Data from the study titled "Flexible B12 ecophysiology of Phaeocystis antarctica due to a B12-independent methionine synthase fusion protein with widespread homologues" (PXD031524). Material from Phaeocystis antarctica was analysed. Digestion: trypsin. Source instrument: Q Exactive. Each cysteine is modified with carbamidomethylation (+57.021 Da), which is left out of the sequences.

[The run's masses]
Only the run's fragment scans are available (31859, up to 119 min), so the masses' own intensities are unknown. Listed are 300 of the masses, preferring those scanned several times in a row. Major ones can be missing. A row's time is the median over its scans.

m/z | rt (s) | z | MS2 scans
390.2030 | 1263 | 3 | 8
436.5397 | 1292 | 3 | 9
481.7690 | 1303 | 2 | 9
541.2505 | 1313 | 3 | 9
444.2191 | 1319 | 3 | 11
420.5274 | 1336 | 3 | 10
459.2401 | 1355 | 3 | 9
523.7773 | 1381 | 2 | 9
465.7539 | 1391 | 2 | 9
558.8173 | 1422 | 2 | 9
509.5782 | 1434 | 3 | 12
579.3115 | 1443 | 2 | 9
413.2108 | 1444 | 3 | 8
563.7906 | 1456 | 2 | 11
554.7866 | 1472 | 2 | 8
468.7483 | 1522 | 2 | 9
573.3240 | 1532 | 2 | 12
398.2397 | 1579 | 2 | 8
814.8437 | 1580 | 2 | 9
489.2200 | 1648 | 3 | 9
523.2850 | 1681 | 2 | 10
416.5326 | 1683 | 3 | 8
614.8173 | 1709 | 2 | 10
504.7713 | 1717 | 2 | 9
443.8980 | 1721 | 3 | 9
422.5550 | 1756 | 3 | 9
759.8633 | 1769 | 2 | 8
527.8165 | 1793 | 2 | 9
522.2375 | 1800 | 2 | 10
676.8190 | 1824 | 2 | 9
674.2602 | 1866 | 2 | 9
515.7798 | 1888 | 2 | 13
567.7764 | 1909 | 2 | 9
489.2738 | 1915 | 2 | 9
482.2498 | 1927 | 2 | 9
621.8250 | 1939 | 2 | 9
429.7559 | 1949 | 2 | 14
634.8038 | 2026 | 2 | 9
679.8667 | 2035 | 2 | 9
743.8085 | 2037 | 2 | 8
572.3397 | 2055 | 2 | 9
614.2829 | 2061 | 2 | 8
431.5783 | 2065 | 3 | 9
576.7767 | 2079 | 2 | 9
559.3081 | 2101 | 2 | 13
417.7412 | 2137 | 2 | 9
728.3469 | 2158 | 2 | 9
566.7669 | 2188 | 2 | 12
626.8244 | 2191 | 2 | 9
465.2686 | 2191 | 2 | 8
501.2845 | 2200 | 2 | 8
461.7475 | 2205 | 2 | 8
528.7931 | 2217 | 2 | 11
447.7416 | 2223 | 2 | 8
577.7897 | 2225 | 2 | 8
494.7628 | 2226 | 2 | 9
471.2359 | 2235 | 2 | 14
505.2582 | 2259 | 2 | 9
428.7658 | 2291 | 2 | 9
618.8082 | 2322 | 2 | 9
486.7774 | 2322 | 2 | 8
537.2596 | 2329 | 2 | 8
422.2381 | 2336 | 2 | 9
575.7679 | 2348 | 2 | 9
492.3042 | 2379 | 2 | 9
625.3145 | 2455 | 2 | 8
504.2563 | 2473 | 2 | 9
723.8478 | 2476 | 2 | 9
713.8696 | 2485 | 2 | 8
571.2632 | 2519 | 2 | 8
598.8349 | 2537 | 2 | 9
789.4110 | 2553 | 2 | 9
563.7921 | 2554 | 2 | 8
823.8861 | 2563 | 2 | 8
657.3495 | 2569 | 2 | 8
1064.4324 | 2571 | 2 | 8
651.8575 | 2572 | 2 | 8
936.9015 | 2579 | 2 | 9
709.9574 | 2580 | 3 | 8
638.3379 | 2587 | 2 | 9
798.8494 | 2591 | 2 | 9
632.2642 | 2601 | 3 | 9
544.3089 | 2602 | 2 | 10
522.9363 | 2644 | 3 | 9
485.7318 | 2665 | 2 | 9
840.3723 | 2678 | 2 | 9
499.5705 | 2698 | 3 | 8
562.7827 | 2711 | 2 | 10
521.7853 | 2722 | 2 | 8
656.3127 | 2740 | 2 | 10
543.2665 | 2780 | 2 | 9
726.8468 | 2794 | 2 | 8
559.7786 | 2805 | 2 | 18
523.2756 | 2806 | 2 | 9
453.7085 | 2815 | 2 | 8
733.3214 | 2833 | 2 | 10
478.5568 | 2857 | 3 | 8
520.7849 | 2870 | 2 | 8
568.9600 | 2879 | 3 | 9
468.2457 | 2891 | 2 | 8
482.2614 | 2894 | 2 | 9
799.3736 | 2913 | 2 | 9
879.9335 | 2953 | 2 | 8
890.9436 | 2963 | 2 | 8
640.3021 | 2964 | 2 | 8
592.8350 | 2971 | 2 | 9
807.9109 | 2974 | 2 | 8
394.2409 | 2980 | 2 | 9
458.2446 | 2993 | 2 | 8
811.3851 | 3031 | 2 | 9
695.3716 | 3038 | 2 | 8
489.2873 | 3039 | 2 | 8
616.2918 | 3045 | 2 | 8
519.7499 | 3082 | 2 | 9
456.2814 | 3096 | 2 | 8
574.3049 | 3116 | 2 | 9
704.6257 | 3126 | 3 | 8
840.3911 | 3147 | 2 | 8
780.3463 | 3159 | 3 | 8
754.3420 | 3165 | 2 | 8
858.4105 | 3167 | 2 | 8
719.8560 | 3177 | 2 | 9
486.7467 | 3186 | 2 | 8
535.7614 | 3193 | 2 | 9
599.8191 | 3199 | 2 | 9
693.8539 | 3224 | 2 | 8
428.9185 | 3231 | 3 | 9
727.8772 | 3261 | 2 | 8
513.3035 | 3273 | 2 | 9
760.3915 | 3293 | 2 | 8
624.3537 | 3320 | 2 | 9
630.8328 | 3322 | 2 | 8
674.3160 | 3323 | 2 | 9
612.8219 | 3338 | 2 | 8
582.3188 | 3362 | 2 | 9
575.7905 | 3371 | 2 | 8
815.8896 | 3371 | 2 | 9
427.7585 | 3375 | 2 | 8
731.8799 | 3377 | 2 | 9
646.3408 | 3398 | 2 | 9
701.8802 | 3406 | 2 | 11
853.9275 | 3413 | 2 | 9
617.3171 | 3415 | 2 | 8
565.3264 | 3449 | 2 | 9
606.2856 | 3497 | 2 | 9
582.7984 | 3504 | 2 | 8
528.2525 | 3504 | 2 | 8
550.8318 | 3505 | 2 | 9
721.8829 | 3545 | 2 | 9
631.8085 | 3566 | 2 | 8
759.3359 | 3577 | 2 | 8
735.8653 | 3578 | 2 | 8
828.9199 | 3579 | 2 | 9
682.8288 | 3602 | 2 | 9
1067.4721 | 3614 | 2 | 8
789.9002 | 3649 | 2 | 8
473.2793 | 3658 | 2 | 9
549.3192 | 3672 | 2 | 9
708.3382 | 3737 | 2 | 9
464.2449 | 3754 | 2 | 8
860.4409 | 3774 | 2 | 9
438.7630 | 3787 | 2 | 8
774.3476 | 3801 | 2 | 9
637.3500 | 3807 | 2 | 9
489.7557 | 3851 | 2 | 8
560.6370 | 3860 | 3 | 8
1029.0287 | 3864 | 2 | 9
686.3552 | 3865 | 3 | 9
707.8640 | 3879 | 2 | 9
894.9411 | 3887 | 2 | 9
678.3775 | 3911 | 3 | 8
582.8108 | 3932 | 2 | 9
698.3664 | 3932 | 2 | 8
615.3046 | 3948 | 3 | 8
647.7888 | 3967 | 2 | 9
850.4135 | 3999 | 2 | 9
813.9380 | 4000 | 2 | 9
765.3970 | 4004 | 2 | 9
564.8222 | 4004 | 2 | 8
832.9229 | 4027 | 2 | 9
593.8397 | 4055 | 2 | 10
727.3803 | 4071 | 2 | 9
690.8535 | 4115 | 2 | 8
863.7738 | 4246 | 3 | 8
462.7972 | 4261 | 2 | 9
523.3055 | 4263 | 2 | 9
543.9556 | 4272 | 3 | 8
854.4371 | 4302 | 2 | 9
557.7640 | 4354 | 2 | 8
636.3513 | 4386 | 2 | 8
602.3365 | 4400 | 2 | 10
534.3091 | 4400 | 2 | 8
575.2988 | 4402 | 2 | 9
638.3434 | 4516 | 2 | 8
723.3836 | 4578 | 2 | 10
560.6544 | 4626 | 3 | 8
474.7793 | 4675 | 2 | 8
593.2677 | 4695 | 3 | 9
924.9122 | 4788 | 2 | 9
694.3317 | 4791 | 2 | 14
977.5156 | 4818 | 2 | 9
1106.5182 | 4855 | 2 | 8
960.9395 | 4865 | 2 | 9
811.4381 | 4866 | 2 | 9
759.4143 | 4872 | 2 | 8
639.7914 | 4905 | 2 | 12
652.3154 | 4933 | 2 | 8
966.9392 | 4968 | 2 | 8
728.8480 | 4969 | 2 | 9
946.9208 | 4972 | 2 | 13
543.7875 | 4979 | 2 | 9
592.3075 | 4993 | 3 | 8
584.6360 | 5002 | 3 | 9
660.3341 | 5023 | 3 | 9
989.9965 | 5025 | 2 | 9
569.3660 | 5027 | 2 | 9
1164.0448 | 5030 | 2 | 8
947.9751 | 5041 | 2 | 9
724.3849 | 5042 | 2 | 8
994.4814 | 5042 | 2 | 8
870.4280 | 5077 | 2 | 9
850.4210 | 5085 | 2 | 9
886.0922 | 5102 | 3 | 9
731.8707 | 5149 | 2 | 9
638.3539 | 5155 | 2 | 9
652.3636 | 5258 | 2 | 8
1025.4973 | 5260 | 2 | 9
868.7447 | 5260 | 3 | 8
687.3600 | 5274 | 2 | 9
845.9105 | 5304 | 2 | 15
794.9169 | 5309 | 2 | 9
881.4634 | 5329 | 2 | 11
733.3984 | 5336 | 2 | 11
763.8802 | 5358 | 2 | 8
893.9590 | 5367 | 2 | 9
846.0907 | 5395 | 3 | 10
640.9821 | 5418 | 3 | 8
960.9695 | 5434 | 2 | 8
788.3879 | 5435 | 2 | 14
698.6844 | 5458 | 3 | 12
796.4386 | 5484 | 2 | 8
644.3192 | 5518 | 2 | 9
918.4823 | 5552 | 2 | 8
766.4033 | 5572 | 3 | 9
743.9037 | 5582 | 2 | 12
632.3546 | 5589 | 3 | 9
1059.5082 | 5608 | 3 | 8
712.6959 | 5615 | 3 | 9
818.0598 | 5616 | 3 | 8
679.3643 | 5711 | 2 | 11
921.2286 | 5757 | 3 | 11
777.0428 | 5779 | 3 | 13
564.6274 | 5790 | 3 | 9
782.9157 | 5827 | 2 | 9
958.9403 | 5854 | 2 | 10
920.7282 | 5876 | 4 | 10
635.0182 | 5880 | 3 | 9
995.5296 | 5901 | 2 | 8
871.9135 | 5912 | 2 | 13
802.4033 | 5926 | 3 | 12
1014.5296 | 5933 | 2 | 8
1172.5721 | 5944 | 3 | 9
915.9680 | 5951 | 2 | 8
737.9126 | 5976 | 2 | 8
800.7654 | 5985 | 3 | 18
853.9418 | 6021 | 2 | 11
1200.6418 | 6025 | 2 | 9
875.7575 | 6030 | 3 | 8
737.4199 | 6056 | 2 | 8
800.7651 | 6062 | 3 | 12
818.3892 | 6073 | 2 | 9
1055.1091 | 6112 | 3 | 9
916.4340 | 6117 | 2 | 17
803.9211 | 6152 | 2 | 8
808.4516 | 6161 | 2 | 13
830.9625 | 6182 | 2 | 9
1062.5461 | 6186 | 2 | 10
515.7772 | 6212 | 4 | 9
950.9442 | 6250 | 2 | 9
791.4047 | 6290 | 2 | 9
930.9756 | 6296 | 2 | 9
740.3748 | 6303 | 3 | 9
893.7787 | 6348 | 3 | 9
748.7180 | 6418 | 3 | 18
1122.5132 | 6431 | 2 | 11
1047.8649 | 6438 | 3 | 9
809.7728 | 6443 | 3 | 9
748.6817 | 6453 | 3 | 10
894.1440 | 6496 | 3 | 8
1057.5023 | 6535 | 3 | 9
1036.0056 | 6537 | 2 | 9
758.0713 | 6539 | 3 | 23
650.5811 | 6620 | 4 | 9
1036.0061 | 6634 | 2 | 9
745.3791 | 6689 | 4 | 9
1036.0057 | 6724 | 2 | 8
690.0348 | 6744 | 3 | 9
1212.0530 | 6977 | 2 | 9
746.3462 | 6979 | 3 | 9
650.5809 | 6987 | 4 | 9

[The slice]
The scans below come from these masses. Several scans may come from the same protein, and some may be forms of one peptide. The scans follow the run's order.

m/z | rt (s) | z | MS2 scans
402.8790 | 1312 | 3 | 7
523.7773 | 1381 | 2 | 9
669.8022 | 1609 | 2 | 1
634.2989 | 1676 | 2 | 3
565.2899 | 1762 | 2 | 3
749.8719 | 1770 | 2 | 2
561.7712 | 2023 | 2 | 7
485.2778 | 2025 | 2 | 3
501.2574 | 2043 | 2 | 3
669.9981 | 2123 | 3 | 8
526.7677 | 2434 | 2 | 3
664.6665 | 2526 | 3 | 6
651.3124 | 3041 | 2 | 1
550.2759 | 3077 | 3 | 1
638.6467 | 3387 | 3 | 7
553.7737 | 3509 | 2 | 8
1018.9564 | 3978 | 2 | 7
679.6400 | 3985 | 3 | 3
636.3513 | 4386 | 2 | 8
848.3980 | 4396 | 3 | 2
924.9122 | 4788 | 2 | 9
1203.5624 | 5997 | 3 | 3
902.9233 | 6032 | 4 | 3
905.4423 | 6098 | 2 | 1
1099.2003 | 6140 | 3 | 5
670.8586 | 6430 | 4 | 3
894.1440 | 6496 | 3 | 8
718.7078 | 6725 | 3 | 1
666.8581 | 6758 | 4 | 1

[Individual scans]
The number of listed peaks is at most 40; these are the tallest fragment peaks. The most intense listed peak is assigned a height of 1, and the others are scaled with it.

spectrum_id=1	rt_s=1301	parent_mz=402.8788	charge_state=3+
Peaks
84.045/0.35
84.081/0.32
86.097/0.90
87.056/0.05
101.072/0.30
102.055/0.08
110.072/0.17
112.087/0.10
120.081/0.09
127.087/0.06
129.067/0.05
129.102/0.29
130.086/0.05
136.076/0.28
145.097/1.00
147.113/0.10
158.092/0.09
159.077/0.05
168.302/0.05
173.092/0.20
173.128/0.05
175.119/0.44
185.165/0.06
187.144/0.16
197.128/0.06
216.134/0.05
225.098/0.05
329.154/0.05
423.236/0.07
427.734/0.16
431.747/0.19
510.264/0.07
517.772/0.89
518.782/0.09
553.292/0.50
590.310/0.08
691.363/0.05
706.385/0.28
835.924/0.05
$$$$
Possible identities: {"TAGDRPVATYR": "high"}
Fragment ions:
175.119: y1
510.264: y4
706.385: y6
431.747: y7(2+)
517.772: y9(2+)
553.292: y10(2+)
173.092: b2
158.092: y1-17
423.236: y7-17(2+)
145.097: a2
101.072: internal-AG-28
129.067: internal-AG
197.128: internal-PV
329.154: internal-GDR
112.087: imm R-17
136.076: imm Y

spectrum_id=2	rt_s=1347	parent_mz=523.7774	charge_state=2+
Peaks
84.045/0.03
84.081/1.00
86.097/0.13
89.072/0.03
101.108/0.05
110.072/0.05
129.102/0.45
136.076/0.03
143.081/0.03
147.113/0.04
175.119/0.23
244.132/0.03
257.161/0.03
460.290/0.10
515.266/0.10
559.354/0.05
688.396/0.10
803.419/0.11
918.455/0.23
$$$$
Possible identities: {"KDDEVSVVR": "high"}
Fragment ions:
175.119: y1
460.290: y4
559.354: y5
688.396: y6
803.419: y7
918.455: y8
244.132: b2
257.161: y2-17
101.108: a1
515.266: prec-17(2+)
84.045: imm E-18
84.081: imm K-17

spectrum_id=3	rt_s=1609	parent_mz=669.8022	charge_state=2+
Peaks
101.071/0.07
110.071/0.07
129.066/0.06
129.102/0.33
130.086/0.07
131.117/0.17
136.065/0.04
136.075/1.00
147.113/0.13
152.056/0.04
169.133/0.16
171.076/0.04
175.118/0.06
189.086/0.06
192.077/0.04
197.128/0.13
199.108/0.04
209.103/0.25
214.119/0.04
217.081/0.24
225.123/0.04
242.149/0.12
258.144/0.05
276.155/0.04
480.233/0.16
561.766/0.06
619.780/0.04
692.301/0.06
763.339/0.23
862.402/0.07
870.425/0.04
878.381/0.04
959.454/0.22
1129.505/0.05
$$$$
Possible identities: {"TDYPVACNAAEK": "high"}
Fragment ions:
147.113: y1
276.155: y2
692.301: y6
763.339: y7
862.402: y8
959.454: y9
480.233: y9(2+)
561.766: y10(2+)
217.081: b2
129.102: y1-18
130.086: y1-17
258.144: y2-18
189.086: a2
169.133: internal-PV-28
197.128: internal-PV
136.075: imm Y

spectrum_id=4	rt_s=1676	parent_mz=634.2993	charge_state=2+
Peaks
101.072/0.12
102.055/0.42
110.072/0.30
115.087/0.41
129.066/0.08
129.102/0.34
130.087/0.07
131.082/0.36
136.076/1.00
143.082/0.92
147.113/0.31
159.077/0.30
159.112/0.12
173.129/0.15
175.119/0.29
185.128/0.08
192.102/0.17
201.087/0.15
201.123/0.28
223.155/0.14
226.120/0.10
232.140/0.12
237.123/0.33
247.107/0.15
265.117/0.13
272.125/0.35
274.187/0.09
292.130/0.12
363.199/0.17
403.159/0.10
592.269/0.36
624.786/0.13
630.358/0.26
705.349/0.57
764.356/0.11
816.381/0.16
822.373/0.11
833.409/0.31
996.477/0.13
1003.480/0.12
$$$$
Possible identities: {"AAEYQLNDSTR": "high"}
Fragment ions:
175.119: y1
363.199: y3
592.269: y5
705.349: y6
833.409: y7
996.477: y8
143.082: b2
272.125: b3
816.381: y7-17
115.087: a2
201.087: internal-AE
292.130: internal-YQ
101.072: imm Q
102.055: imm E
136.076: imm Y

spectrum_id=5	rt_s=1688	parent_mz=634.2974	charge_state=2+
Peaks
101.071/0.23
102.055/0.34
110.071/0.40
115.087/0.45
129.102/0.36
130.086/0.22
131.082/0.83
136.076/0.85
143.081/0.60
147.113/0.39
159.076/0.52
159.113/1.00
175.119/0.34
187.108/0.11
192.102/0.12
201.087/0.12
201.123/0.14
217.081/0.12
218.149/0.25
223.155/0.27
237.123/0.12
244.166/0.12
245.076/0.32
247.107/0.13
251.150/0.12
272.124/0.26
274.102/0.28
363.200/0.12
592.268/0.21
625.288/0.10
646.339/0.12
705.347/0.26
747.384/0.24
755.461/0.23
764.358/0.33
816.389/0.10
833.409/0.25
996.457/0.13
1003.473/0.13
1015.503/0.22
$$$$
Same precursor as scan 4 and at about the same time. Recurring here: scan 4's b2, b3, y1, y3, y5, y6 and y7.
Possible identities: {"AAEYQLNDSTR": "high"}
Fragment ions:
175.119: y1
363.200: y3
592.268: y5
705.347: y6
833.409: y7
143.081: b2
272.124: b3
816.389: y7-17
115.087: a2
625.288: prec-18(2+)
101.071: imm Q
102.055: imm E
136.076: imm Y

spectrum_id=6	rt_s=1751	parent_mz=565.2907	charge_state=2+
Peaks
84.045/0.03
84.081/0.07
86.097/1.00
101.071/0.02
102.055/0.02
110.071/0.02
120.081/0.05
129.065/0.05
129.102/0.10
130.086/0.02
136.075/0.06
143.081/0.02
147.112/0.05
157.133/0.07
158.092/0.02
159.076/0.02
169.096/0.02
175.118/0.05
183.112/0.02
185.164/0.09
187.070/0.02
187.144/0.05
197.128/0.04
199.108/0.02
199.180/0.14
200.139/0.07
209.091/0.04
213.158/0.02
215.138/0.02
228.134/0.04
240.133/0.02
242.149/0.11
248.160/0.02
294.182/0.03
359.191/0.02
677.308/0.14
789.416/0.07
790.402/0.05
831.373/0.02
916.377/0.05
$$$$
Possible identities: {"EPLIGEDQTK": "fairly high"}
Fragment ions:
147.112: y1
248.160: y2
677.308: y6
790.402: y7
129.102: y1-18
130.086: y1-17
359.191: y3-17
209.091: b2-18
102.055: a1
199.108: a2
159.076: internal-GE-28
187.070: internal-GE
84.045: imm E-18
84.081: imm K-17
86.097: imm L/I
101.071: imm Q

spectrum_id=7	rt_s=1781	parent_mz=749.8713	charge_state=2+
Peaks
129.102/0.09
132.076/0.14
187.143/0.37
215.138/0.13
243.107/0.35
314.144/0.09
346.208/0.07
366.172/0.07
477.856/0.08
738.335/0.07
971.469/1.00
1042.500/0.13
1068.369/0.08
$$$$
Possible identities: {"KDHFTAPSHM[Oxidation]RR": "low"}
Fragment ions:
971.469: y8

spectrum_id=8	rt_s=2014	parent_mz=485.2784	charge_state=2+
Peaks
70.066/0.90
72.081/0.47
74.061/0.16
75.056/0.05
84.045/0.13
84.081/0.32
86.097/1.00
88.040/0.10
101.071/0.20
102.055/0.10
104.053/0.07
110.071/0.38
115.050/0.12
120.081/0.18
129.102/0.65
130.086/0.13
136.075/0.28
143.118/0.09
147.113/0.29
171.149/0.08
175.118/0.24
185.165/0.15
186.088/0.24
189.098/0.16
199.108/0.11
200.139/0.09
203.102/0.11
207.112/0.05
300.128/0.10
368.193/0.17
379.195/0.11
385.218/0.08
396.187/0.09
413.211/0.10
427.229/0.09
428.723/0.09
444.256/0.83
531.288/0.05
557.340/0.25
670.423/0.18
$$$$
Possible identities: {"GGGQLIPTAR": "high"}
Fragment ions:
175.118: y1
444.256: y4
557.340: y5
670.423: y6
115.050: b2
300.128: b4
413.211: b5
427.229: y4-17
396.187: b5-17
385.218: a5
186.088: internal-GQ
199.108: internal-PT
70.066: imm P
74.061: imm T
84.045: imm Q-17
86.097: imm L/I
101.071: imm Q

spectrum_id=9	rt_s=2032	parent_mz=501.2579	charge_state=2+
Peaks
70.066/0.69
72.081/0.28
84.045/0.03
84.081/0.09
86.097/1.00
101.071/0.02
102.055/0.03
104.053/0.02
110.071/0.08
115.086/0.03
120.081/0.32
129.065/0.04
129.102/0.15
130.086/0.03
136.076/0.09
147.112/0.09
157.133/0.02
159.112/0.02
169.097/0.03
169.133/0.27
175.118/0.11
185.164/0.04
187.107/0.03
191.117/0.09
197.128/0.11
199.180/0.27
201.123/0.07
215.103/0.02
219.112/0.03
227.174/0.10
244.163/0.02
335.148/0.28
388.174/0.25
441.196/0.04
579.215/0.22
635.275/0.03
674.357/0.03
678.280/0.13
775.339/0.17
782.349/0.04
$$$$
Possible identities: {"LLPVEDCR": "high"}
Fragment ions:
175.118: y1
335.148: y2
579.215: y4
678.280: y5
775.339: y6
388.174: y6(2+)
227.174: b2
199.180: a2
169.133: internal-PV-28
197.128: internal-PV
441.196: internal-PVED
70.066: imm P
72.081: imm V
84.045: imm E-18
86.097: imm L/I
102.055: imm E

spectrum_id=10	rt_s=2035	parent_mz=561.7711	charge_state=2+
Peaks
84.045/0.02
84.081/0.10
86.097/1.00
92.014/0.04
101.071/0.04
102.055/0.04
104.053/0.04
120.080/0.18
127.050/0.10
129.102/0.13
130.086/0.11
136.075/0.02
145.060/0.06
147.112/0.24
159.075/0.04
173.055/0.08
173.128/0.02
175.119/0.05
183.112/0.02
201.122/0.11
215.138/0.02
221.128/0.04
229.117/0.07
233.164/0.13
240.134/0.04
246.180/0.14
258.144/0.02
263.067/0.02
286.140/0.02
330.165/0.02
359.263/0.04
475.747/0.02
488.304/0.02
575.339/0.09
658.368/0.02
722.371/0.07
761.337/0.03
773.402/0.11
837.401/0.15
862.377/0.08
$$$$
Possible identities: {"GDLDM[Oxidation]SEIVK": "high"}
Fragment ions:
147.112: y1
246.180: y2
359.263: y3
488.304: y4
575.339: y5
722.371: y6
837.401: y7
475.747: y8(2+)
173.055: b2
286.140: b3
129.102: y1-18
130.086: y1-17
773.402: y7-64
145.060: a2
258.144: a3
201.122: internal-DL-28
229.117: internal-DL
263.067: internal-DM[Oxidation]
330.165: internal-SEI
84.045: imm E-18
84.081: imm K-17
86.097: imm L/I
102.055: imm E
104.053: imm M

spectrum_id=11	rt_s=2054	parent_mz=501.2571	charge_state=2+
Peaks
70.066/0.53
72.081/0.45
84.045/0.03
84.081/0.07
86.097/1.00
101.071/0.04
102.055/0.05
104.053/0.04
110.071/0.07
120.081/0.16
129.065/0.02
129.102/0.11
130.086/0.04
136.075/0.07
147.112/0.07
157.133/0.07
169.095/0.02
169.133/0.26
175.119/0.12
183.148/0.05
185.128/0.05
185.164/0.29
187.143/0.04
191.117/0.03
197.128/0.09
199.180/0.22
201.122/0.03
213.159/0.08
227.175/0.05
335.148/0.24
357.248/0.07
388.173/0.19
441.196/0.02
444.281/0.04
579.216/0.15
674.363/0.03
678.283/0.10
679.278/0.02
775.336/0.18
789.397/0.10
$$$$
The same precursor as scan 9 and at about the same time. Recurring here: scan 9's b2, y1, y2, y4, y5, y6 and y6(2+).
Possible identities: {"LLPVEDCR": "high"}
Fragment ions:
175.119: y1
335.148: y2
579.216: y4
678.283: y5
775.336: y6
388.173: y6(2+)
227.175: b2
199.180: a2
169.133: internal-PV-28
197.128: internal-PV
441.196: internal-PVED
70.066: imm P
72.081: imm V
84.045: imm E-18
86.097: imm L/I
102.055: imm E

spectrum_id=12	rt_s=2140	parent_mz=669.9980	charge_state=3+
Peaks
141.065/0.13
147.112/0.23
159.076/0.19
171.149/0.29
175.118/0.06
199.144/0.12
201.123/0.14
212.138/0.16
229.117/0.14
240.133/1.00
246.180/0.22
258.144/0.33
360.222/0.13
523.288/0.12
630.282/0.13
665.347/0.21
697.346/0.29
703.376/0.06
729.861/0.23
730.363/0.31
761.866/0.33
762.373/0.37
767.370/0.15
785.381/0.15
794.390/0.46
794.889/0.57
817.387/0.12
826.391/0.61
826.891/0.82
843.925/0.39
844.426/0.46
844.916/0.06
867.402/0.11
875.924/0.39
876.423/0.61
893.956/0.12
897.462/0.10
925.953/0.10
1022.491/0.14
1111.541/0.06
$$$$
Possible identities: {"GTVVEETNRPGTPM[Oxidation]YNVK": "high"}
Fragment ions:
147.112: y1
246.180: y2
360.222: y3
523.288: y4
767.370: y6
1022.491: y9
697.346: y12(2+)
761.866: y13(2+)
826.391: y14(2+)
875.924: y15(2+)
159.076: b2
258.144: b3
703.376: y6-64
665.347: y12-64(2+)
794.390: y14-64(2+)
817.387: y14-18(2+)
843.925: y15-64(2+)
867.402: y15-17(2+)
141.065: b2-18
240.133: b3-18
171.149: internal-VV-28
199.144: internal-VV
201.123: internal-TV
229.117: internal-VE
762.373: y13(2+) iso1
794.889: y14-64(2+) iso1
826.891: y14(2+) iso1
844.426: y15-64(2+) iso1
876.423: y15(2+) iso1

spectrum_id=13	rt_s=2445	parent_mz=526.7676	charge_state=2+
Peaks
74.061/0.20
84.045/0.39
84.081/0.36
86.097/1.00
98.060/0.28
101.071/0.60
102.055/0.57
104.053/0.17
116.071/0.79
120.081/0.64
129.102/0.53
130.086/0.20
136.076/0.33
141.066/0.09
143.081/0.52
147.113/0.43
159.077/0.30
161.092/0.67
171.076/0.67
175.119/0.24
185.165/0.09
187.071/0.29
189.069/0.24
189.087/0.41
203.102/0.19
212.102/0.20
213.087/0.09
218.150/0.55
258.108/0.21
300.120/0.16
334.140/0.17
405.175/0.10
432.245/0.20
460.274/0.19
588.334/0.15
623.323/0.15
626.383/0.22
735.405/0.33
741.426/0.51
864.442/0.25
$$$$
Possible identities: {"STEFQELAK": "high"}
Fragment ions:
147.113: y1
218.150: y2
460.274: y4
588.334: y5
735.405: y6
864.442: y7
189.087: b2
129.102: y1-18
130.086: y1-17
171.076: b2-18
300.120: b3-18
161.092: a2
258.108: internal-QE
405.175: internal-EFQ
74.061: imm T
84.045: imm E-18
84.081: imm K-17
86.097: imm L/I
101.071: imm Q
102.055: imm E
120.081: imm F

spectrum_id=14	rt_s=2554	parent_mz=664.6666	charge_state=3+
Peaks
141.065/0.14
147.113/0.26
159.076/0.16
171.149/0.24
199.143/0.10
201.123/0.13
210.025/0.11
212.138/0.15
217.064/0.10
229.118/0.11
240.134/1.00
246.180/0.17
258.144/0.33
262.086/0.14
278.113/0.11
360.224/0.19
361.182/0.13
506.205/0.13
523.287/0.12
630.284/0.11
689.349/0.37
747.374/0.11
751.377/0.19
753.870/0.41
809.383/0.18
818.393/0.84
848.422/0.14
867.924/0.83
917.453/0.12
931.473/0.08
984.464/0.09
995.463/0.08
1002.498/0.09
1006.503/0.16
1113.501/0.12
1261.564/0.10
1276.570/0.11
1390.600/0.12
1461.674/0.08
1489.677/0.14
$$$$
Relative to scan 12, this peptide measures about 15.99 Da lighter. The peaks in common include that scan's b2, b3, y1, y2, y3 and y4. Moved by the same mass, divided by the ion's charge: scan 12's y6 to 751.377, y9 to 1006.503, y12(2+) to 689.349, y13(2+) to 753.870, y14(2+) to 818.393.
Possible identities: {"GTVVEETNRPGTPMYNVK": "high"}
Fragment ions:
147.113: y1
246.180: y2
360.224: y3
523.287: y4
751.377: y6
1006.503: y9
689.349: y12(2+)
753.870: y13(2+)
818.393: y14(2+)
867.924: y15(2+)
917.453: y16(2+)
159.076: b2
258.144: b3
809.383: y14-18(2+)
141.065: b2-18
240.134: b3-18
171.149: internal-VV-28
199.143: internal-VV
201.123: internal-TV
229.118: internal-VE
278.113: internal-YN
506.205: internal-PMYN

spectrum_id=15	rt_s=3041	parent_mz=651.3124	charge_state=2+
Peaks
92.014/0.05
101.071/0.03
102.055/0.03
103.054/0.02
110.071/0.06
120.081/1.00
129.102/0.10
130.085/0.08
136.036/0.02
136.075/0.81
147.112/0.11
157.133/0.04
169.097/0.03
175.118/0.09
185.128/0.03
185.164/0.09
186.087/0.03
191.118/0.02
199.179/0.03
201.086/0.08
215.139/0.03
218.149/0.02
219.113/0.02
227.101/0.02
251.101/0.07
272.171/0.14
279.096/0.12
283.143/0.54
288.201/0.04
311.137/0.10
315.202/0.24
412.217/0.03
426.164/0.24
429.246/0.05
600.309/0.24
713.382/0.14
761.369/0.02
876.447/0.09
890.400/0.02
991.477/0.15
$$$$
Possible identities: {"FYDYIGNNPAK": "high"}
Fragment ions:
147.112: y1
218.149: y2
315.202: y3
429.246: y4
600.309: y6
713.382: y7
876.447: y8
991.477: y9
311.137: b2
426.164: b3
129.102: y1-18
130.085: y1-17
412.217: y4-17
283.143: a2
169.097: internal-PA
251.101: internal-YD-28
279.096: internal-YD
120.081: imm F
136.075: imm Y

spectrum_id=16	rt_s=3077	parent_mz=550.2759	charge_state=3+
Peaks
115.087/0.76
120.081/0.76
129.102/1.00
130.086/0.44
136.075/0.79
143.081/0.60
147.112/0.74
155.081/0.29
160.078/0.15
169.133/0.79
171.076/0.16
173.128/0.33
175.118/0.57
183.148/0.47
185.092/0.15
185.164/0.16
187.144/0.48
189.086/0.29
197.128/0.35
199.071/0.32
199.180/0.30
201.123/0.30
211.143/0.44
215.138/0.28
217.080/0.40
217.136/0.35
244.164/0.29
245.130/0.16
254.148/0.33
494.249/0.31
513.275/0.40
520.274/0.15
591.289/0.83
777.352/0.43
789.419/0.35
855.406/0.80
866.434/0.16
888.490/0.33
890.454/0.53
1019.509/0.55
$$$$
Possible identities: {"AASEGTIETYIHTGAK": "fairly high"}
Fragment ions:
147.112: y1
513.275: y5
789.419: y7
1019.509: y9
143.081: b2
129.102: y1-18
130.086: y1-17
201.123: y2-17
115.087: a2
136.075: imm Y

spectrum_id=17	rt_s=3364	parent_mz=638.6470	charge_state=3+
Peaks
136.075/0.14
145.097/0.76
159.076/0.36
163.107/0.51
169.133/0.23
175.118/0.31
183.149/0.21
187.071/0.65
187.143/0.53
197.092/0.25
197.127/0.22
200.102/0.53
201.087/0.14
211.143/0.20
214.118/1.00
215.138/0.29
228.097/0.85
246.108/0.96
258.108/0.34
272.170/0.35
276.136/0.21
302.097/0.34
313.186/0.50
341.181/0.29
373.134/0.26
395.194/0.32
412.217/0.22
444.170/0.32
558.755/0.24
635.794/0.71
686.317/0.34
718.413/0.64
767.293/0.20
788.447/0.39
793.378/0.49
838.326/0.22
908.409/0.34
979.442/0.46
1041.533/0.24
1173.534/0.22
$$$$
Possible identities: {"SGTLADADAADAHPIITM[Oxidation]K": "low"}
Fragment ions:
395.194: y3
718.413: y6
1041.533: y9
246.108: b3
276.136: y2-18
228.097: b3-18
341.181: b4-18
412.217: b5-18
258.108: internal-ADA
302.097: internal-DAD
373.134: internal-ADAD

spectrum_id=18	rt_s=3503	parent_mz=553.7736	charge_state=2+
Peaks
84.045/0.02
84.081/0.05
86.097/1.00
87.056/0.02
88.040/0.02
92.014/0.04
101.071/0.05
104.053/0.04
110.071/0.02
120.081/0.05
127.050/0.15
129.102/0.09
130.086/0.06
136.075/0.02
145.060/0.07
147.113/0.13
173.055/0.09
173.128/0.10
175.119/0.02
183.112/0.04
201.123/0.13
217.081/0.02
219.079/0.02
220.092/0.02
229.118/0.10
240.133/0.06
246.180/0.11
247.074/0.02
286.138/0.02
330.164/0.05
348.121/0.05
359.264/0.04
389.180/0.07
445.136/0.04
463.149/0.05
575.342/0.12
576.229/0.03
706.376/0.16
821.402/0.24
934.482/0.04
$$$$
Compared with scan 10, the neutral mass is about 16.00 Da lighter. The peaks in common include scan 10's b2, b3, y1, y2, y3 and y5. Shifted by that mass: scan 10's y6 to 706.376, y7 to 821.402.
Possible identities: {"GDLDMSEIVK": "high"}
Fragment ions:
147.113: y1
246.180: y2
359.264: y3
575.342: y5
706.376: y6
821.402: y7
934.482: y8
173.055: b2
286.138: b3
129.102: y1-18
130.086: y1-17
145.060: a2
201.123: internal-DL-28
217.081: internal-SE
219.079: internal-MS
229.118: internal-DL
247.074: internal-DM
330.164: internal-SEI
348.121: internal-MSE
463.149: internal-DMSE
84.045: imm E-18
84.081: imm K-17
86.097: imm L/I
88.040: imm D
104.053: imm M

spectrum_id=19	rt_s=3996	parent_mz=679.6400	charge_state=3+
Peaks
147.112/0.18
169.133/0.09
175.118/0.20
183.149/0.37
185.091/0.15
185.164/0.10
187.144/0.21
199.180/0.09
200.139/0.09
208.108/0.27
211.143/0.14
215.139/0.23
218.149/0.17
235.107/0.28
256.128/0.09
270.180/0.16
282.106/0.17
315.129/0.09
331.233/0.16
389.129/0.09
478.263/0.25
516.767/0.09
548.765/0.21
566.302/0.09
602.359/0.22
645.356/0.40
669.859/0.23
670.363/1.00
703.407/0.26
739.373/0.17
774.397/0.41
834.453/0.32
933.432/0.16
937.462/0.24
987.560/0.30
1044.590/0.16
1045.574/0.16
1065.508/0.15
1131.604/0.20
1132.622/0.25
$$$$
Possible identities: {"SSVTGDDFYGAYEAQDIAK": "fairly high"}
Fragment ions:
147.112: y1
218.149: y2
331.233: y3
645.356: y6
774.397: y7
937.462: y8
200.139: y2-18
256.128: b3-18
315.129: internal-AQD
389.129: internal-TGDD

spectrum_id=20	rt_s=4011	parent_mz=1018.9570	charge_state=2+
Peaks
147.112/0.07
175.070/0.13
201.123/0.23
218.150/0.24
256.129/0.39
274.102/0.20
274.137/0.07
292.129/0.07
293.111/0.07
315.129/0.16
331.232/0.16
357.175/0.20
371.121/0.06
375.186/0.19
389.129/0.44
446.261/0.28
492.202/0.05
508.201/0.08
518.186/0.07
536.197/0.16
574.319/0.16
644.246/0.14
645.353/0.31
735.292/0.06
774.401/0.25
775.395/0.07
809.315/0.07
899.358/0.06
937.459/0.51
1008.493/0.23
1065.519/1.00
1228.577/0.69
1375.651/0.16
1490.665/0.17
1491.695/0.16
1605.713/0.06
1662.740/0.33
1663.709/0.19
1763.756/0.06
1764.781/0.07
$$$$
Same neutral mass as scan 19, in a different charge state and at about the same time. Shared peaks include that scan's y1, y2, y3, y6, y7 and y8.
Possible identities: {"SSVTGDDFYGAYEAQDIAK": "high"}
Fragment ions:
147.112: y1
218.150: y2
331.232: y3
446.261: y4
574.319: y5
645.353: y6
774.401: y7
937.459: y8
1008.493: y9
1065.519: y10
1228.577: y11
1375.651: y12
1490.665: y13
1605.713: y14
1662.740: y15
1763.756: y16
175.070: b2
274.137: b3
375.186: b4
809.315: b8
201.123: y2-17
256.129: b3-18
357.175: b4-18
644.246: b7-18
274.102: internal-TGD
292.129: internal-YGA
293.111: internal-YE
315.129: internal-AQD
389.129: internal-TGDD

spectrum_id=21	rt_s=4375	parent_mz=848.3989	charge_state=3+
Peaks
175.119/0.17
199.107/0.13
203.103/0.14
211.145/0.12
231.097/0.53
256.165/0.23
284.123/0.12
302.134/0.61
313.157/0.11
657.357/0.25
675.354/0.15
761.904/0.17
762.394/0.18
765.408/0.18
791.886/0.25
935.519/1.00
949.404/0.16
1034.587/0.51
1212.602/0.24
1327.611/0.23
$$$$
Possible identities: {"TEAVDSCSAGNTCGVVGIDQYIVK": "low"}
Fragment ions:
765.408: y6
935.519: y8
1034.587: y9
231.097: b2
302.134: b3
284.123: b3-18
203.103: a2
256.165: internal-GVV

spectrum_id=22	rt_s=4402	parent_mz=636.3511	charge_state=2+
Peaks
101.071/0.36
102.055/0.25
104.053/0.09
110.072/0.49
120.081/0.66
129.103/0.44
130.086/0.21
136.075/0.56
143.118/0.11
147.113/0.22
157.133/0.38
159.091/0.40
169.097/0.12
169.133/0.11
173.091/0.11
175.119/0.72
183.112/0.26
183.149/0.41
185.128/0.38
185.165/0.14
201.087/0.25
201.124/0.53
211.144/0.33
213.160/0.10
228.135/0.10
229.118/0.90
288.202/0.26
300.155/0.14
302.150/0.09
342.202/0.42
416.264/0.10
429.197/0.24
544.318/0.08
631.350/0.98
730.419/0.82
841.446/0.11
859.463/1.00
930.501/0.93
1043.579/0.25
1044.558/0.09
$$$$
Possible identities: {"LDLAEVSQQLR": "high"}
Fragment ions:
175.119: y1
288.202: y2
416.264: y3
544.318: y4
631.350: y5
730.419: y6
859.463: y7
930.501: y8
1043.579: y9
229.118: b2
342.202: b3
841.446: y7-18
201.124: a2
157.133: internal-LA-28
173.091: internal-AE-28
185.128: internal-LA
201.087: internal-AE
300.155: internal-DLA
429.197: internal-DLAE
101.071: imm Q
102.055: imm E

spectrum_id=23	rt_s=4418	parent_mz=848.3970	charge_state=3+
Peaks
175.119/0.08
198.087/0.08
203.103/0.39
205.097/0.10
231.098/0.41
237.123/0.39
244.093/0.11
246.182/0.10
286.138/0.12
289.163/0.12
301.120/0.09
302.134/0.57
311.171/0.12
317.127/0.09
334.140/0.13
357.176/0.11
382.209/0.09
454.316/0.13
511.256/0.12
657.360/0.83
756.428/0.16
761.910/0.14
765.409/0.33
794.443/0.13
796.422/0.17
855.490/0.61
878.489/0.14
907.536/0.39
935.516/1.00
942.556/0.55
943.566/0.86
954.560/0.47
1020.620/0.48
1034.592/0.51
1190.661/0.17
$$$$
Possible identities: {"TEAVDSCSAGNTCGVVGIDQYIVK": "fairly high"}
Fragment ions:
246.182: y2
765.409: y6
878.489: y7
935.516: y8
1034.592: y9
1190.661: y11
231.098: b2
302.134: b3
203.103: a2
286.138: internal-AVD
317.127: internal-CGV
357.176: internal-IDQ
Probable second peptide in the scan: VVVRPGDAIIGDQDGVVVVPAAAAEK, 3+, precursor 849.14. Ions: b4 454.316, y8 756.428, y9 855.490, b9 907.536, y10 954.560, b10 1020.620

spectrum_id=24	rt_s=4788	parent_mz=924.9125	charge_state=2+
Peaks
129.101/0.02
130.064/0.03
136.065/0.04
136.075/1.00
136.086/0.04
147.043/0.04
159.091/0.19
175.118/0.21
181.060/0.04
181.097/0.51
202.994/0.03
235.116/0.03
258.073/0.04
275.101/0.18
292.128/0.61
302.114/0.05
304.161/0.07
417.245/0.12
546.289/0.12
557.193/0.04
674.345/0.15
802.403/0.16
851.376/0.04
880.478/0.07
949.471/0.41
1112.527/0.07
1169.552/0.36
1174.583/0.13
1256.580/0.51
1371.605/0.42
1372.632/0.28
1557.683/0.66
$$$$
Possible identities: {"YQWDSGYFQQEIER": "high"}
Fragment ions:
175.118: y1
304.161: y2
417.245: y3
546.289: y4
674.345: y5
802.403: y6
949.471: y7
1112.527: y8
1169.552: y9
1256.580: y10
1371.605: y11
1557.683: y12
292.128: b2
275.101: b2-17
302.114: internal-WD
136.075: imm Y
159.091: imm W

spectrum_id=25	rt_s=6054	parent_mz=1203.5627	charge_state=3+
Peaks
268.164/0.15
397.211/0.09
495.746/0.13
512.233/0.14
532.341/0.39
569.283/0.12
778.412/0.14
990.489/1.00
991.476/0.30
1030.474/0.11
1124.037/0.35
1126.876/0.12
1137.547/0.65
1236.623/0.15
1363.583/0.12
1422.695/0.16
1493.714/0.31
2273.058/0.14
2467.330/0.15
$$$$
Possible identities: {"ACPLGYGIDDAQTPLADDIEAGEVFPDM[Oxidation]DQK[Trimethyl]AK": "very low"}
Fragment ions:
778.412: y6
990.489: y8
495.746: y8(2+)
1137.547: y9
569.283: y9(2+)
1236.623: y10
1422.695: y12
1493.714: y13
1124.037: y20(2+)
268.164: internal-PLG
512.233: internal-PLADD

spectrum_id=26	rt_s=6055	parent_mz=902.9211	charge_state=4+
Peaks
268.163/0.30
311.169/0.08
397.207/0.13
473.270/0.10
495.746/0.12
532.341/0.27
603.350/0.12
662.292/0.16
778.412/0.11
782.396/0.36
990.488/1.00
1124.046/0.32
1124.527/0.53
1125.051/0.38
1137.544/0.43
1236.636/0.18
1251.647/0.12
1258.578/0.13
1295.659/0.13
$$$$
Possible identities: {"ACPLGYGIDDAQTPLADDIEAGEVFPDM[Oxidation]DQK[Trimethyl]AK": "very low"}
Fragment ions:
778.412: y6
990.488: y8
495.746: y8(2+)
1137.544: y9
1236.636: y10
1124.046: y20(2+)
662.292: b6
268.163: internal-PLG
397.207: internal-PLAD

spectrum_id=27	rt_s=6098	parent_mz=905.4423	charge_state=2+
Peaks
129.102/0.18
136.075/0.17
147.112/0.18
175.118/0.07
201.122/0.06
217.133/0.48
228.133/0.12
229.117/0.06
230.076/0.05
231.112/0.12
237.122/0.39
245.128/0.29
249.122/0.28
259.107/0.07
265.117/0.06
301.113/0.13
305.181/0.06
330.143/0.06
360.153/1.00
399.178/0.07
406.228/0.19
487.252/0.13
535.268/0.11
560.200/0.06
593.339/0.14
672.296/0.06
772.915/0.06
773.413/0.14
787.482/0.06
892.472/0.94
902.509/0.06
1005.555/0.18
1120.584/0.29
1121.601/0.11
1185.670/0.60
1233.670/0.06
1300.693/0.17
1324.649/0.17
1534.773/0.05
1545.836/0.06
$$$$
Possible identities: {"EFADNLDIPFLETSAK": "fairly high"}
Fragment ions:
147.112: y1
305.181: y3
406.228: y4
535.268: y5
892.472: y8
1005.555: y9
1120.584: y10
1233.670: y11
129.102: y1-18
201.122: y2-17
259.107: b2-18
330.143: b3-18
560.200: b5-17
672.296: b6-18
249.122: a2
301.113: internal-ADN
487.252: internal-PFLE

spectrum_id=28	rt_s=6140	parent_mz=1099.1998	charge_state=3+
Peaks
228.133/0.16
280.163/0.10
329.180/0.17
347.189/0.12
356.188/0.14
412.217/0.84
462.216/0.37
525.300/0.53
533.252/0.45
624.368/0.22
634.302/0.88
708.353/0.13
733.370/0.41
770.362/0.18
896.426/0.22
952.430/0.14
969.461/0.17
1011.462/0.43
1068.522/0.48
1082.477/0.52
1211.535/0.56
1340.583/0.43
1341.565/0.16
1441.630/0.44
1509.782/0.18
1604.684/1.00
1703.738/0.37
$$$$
Possible identities: {"ANADELGVQAVPSLNLVYTEEADYVTADEAK": "high"}
Fragment ions:
347.189: y3
462.216: y4
533.252: y5
634.302: y6
733.370: y7
896.426: y8
1011.462: y9
1082.477: y10
1211.535: y11
1340.583: y12
1441.630: y13
1604.684: y14
1703.738: y15
770.362: b8
969.461: b10
1068.522: b11
329.180: y3-18
952.430: b10-17
228.133: internal-VQ
356.188: internal-GVQA
412.217: internal-PSLN
525.300: internal-PSLNL
624.368: internal-PSLNLV

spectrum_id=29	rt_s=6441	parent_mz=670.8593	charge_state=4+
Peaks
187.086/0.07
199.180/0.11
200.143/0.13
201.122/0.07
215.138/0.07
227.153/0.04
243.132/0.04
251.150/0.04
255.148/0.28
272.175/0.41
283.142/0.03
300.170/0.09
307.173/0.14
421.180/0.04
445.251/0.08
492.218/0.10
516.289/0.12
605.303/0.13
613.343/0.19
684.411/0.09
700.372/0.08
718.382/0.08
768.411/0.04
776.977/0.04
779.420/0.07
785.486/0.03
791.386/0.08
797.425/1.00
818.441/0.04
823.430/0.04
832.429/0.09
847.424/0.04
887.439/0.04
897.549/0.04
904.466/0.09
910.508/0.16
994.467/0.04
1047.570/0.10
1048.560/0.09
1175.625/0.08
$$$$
Possible identities: {"WLPAHDALLEM[Oxidation]LVQHLPSPAAAQR": "high"}
Fragment ions:
445.251: y4
516.289: y5
613.343: y6
307.173: y6(2+)
700.372: y7
797.425: y8
910.508: y9
1047.570: y10
1175.625: y11
832.429: y15(2+)
300.170: b2
791.386: b7
904.466: b8
779.420: y8-18
823.430: y15-18(2+)
272.175: a2
215.138: internal-LE-28
243.132: internal-LE
251.150: internal-HL
421.180: internal-PAHD
492.218: internal-PAHDA
605.303: internal-PAHDAL

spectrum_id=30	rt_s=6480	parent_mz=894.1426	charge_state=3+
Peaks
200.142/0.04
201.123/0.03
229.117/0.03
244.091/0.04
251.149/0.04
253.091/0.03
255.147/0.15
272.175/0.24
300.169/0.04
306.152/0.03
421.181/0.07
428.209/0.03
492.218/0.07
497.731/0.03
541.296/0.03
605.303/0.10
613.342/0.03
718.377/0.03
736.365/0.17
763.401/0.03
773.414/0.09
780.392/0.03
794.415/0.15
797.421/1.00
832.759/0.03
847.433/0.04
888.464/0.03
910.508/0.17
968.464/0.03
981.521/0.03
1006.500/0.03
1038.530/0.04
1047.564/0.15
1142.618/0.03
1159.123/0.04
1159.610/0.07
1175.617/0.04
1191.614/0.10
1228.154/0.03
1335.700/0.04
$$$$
Same neutral mass as scan 29, at another charge. The peaks in common include that scan's b2, y6, y8, y9, y10 and y11.
Possible identities: {"WLPAHDALLEM[Oxidation]LVQHLPSPAAAQR": "fairly high"}
Fragment ions:
613.342: y6
797.421: y8
910.508: y9
1047.564: y10
1175.617: y11
1038.530: y19(2+)
794.415: y22(3+)
300.169: b2
780.392: y8-17
272.175: a2
888.464: prec-17(3+)
251.149: internal-HL
253.091: internal-HD
306.152: internal-PAH
421.181: internal-PAHD
492.218: internal-PAHDA
605.303: internal-PAHDAL

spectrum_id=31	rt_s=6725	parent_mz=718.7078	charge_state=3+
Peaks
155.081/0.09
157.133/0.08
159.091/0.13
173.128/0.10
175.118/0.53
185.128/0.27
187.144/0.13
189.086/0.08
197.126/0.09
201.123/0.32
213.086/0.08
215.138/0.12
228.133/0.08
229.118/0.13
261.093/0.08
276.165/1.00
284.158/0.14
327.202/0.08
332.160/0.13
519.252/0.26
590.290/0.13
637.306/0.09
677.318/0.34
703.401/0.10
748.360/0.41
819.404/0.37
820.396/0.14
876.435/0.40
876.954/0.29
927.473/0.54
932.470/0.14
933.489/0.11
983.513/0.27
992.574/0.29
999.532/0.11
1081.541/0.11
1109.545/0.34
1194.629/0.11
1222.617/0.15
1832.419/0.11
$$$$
Possible identities: {"STLTDSLVAAAGIIAASAAGDTR with a sodium ion in place of a proton (+21.982 Da) (unlocalised)": "fairly high"}
Fragment ions:
175.118: y1
276.165: y2
519.252: y5
590.290: y6
677.318: y7
748.360: y8
819.404: y9
932.470: y10
876.435: y19(2+)
983.513: y21(2+)
189.086: b2
1109.545: b12
1222.617: b13
284.158: b3-18
1081.541: a12
1194.629: a13
157.133: internal-IA-28
173.128: internal-SL-28
185.128: internal-IA
187.144: internal-TL-28
197.126: internal-TL-18
201.123: internal-SL
215.138: internal-TL

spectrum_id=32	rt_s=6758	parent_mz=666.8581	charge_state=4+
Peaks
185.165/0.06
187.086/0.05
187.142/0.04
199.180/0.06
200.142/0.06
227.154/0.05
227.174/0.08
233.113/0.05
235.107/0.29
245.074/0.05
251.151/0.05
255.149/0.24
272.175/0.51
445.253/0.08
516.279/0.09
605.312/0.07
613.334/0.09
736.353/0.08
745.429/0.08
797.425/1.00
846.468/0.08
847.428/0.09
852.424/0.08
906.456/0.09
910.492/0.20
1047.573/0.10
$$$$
Compared with scan 30, this peptide measures about 16.00 Da lighter. The peaks in common include scan 30's y6, y8, y9 and y10.
Possible identities: {"WLPAHDALLEMLVQHLPSPAAAQR": "fairly high"}
Fragment ions:
445.253: y4
516.279: y5
613.334: y6
797.425: y8
910.492: y9
1047.573: y10
605.312: b5
272.175: a2
199.180: internal-LL-28
227.174: internal-LL

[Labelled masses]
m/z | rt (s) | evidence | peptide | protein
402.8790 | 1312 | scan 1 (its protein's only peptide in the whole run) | TAGDRPVATYR | Cyclic nucleotide-binding domain-containing protein (A0A7S0I3P2) (rests on one peptide)
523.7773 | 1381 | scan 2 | KDDEVSVVR | KOW domain-containing protein (A0A7S0HHD8)
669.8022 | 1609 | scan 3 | TDYPVACNAAEK | glutamate-5-semialdehyde dehydrogenase (A0A7S0I574)
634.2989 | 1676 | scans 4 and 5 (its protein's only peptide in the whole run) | AAEYQLNDSTR | Uncharacterized protein (A0A7S0HEB3) (rests on one peptide)
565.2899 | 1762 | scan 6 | EPLIGEDQTK | Major facilitator superfamily (MFS) profile domain-containing protein (A0A7S0EQ20)
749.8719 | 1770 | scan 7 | KDHFTAPSHM[Oxidation]RR (uncertain) | KOW domain-containing protein (A0A7S0HHD8), if the peptide is right
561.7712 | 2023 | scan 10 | GDLDM[Oxidation]SEIVK | ADF-H domain-containing protein (A0A7S0HIW0)
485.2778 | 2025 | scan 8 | GGGQLIPTAR | Tr-type G domain-containing protein (A0A7S0E0A0)
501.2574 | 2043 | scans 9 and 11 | LLPVEDCR | ADF-H domain-containing protein (A0A7S0HIW0)
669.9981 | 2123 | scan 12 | GTVVEETNRPGTPM[Oxidation]YNVK | Tr-type G domain-containing protein (A0A7S0E0A0)
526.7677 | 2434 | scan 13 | STEFQELAK | Elongation factor Ts (A0A7S0EL87)
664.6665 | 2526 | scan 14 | GTVVEETNRPGTPMYNVK | Tr-type G domain-containing protein (A0A7S0E0A0)
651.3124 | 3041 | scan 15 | FYDYIGNNPAK | psbB
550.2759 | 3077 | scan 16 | AASEGTIETYIHTGAK | Elongation factor Ts (A0A7S0EL87)
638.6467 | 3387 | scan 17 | SGTLADADAADAHPIITM[Oxidation]K (uncertain) | Tr-type G domain-containing protein (A0A7S0E0A0), if the peptide is right
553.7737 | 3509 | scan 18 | GDLDMSEIVK | ADF-H domain-containing protein (A0A7S0HIW0)
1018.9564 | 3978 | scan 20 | SSVTGDDFYGAYEAQDIAK | Sulphate adenylyltransferase catalytic domain-containing protein (A0A7S0EPR6)
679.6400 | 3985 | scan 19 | SSVTGDDFYGAYEAQDIAK | Sulphate adenylyltransferase catalytic domain-containing protein (A0A7S0EPR6)
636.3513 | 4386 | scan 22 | LDLAEVSQQLR | Uncharacterized protein (A0A7S0HMK3)
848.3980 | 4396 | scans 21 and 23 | TEAVDSCSAGNTCGVVGIDQYIVK | Tr-type G domain-containing protein (A0A7S0E0A0)
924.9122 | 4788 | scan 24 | YQWDSGYFQQEIER | psbB
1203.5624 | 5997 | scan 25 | ACPLGYGIDDAQTPLADDIEAGEVFPDM[Oxidation]DQK[Trimethyl]AK (only a guess) | Tr-type G domain-containing protein (A0A7S0E0A0), if the peptide is right
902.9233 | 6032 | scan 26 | ACPLGYGIDDAQTPLADDIEAGEVFPDM[Oxidation]DQK[Trimethyl]AK (only a guess) | Tr-type G domain-containing protein (A0A7S0E0A0), if the peptide is right
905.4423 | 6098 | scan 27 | EFADNLDIPFLETSAK | Uncharacterized protein (A0A7S0HMK3)
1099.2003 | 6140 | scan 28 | ANADELGVQAVPSLNLVYTEEADYVTADEAK | Sulphate adenylyltransferase catalytic domain-containing protein (A0A7S0EPR6)
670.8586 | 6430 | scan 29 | WLPAHDALLEM[Oxidation]LVQHLPSPAAAQR | Tr-type G domain-containing protein (A0A7S0E0A0)
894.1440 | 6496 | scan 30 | WLPAHDALLEM[Oxidation]LVQHLPSPAAAQR | Tr-type G domain-containing protein (A0A7S0E0A0)
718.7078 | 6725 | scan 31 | STLTDSLVAAAGIIAASAAGDTR and a sodium ion in place of a proton (+21.982 Da), position not fixed by the fragments | Tr-type G domain-containing protein (A0A7S0E0A0)
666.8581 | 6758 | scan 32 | WLPAHDALLEMLVQHLPSPAAAQR | Tr-type G domain-containing protein (A0A7S0E0A0)

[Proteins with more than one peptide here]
- Scans 8, 12, 14, 23, 29, 30, 31 and 32: 5 peptides of Tr-type G domain-containing protein (PANT1444_LOCUS1157, A0A7S0E0A0). These scans cover residues 33-55, 325-348, 440-463, 709-718 and 760-777 of its 849 residues. Scans 17, 21, 25 and 26 may belong here too.
- Scans 9, 10, 11 and 18: 2 peptides of ADF-H domain-containing protein (PANT1444_LOCUS8594, A0A7S0HIW0). These scans cover residues 56-63 and 124-133 of its 137 residues.
- Scans 13 and 16: 2 peptides of Elongation factor Ts (PANT1444_LOCUS9675, A0A7S0EL87). These scans cover residues 106-121 and 138-146 of its 270 residues.
- Scans 15 and 24: 2 peptides of Photosystem II CP47 reaction center protein (psbB, G9FIA1). These scans cover residues 273-286 and 311-321 of its 509 residues.
- Scans 19, 20 and 28: 2 peptides of Sulphate adenylyltransferase catalytic domain-containing protein (PANT1444_LOCUS11597, A0A7S0EPR6). These scans cover residues 102-151 of its 193 residues.
- Scans 22 and 27: 2 peptides of Uncharacterized protein (PANT1444_LOCUS11484, A0A7S0HMK3). These scans cover residues 140-150 and 159-174 of its 219 residues.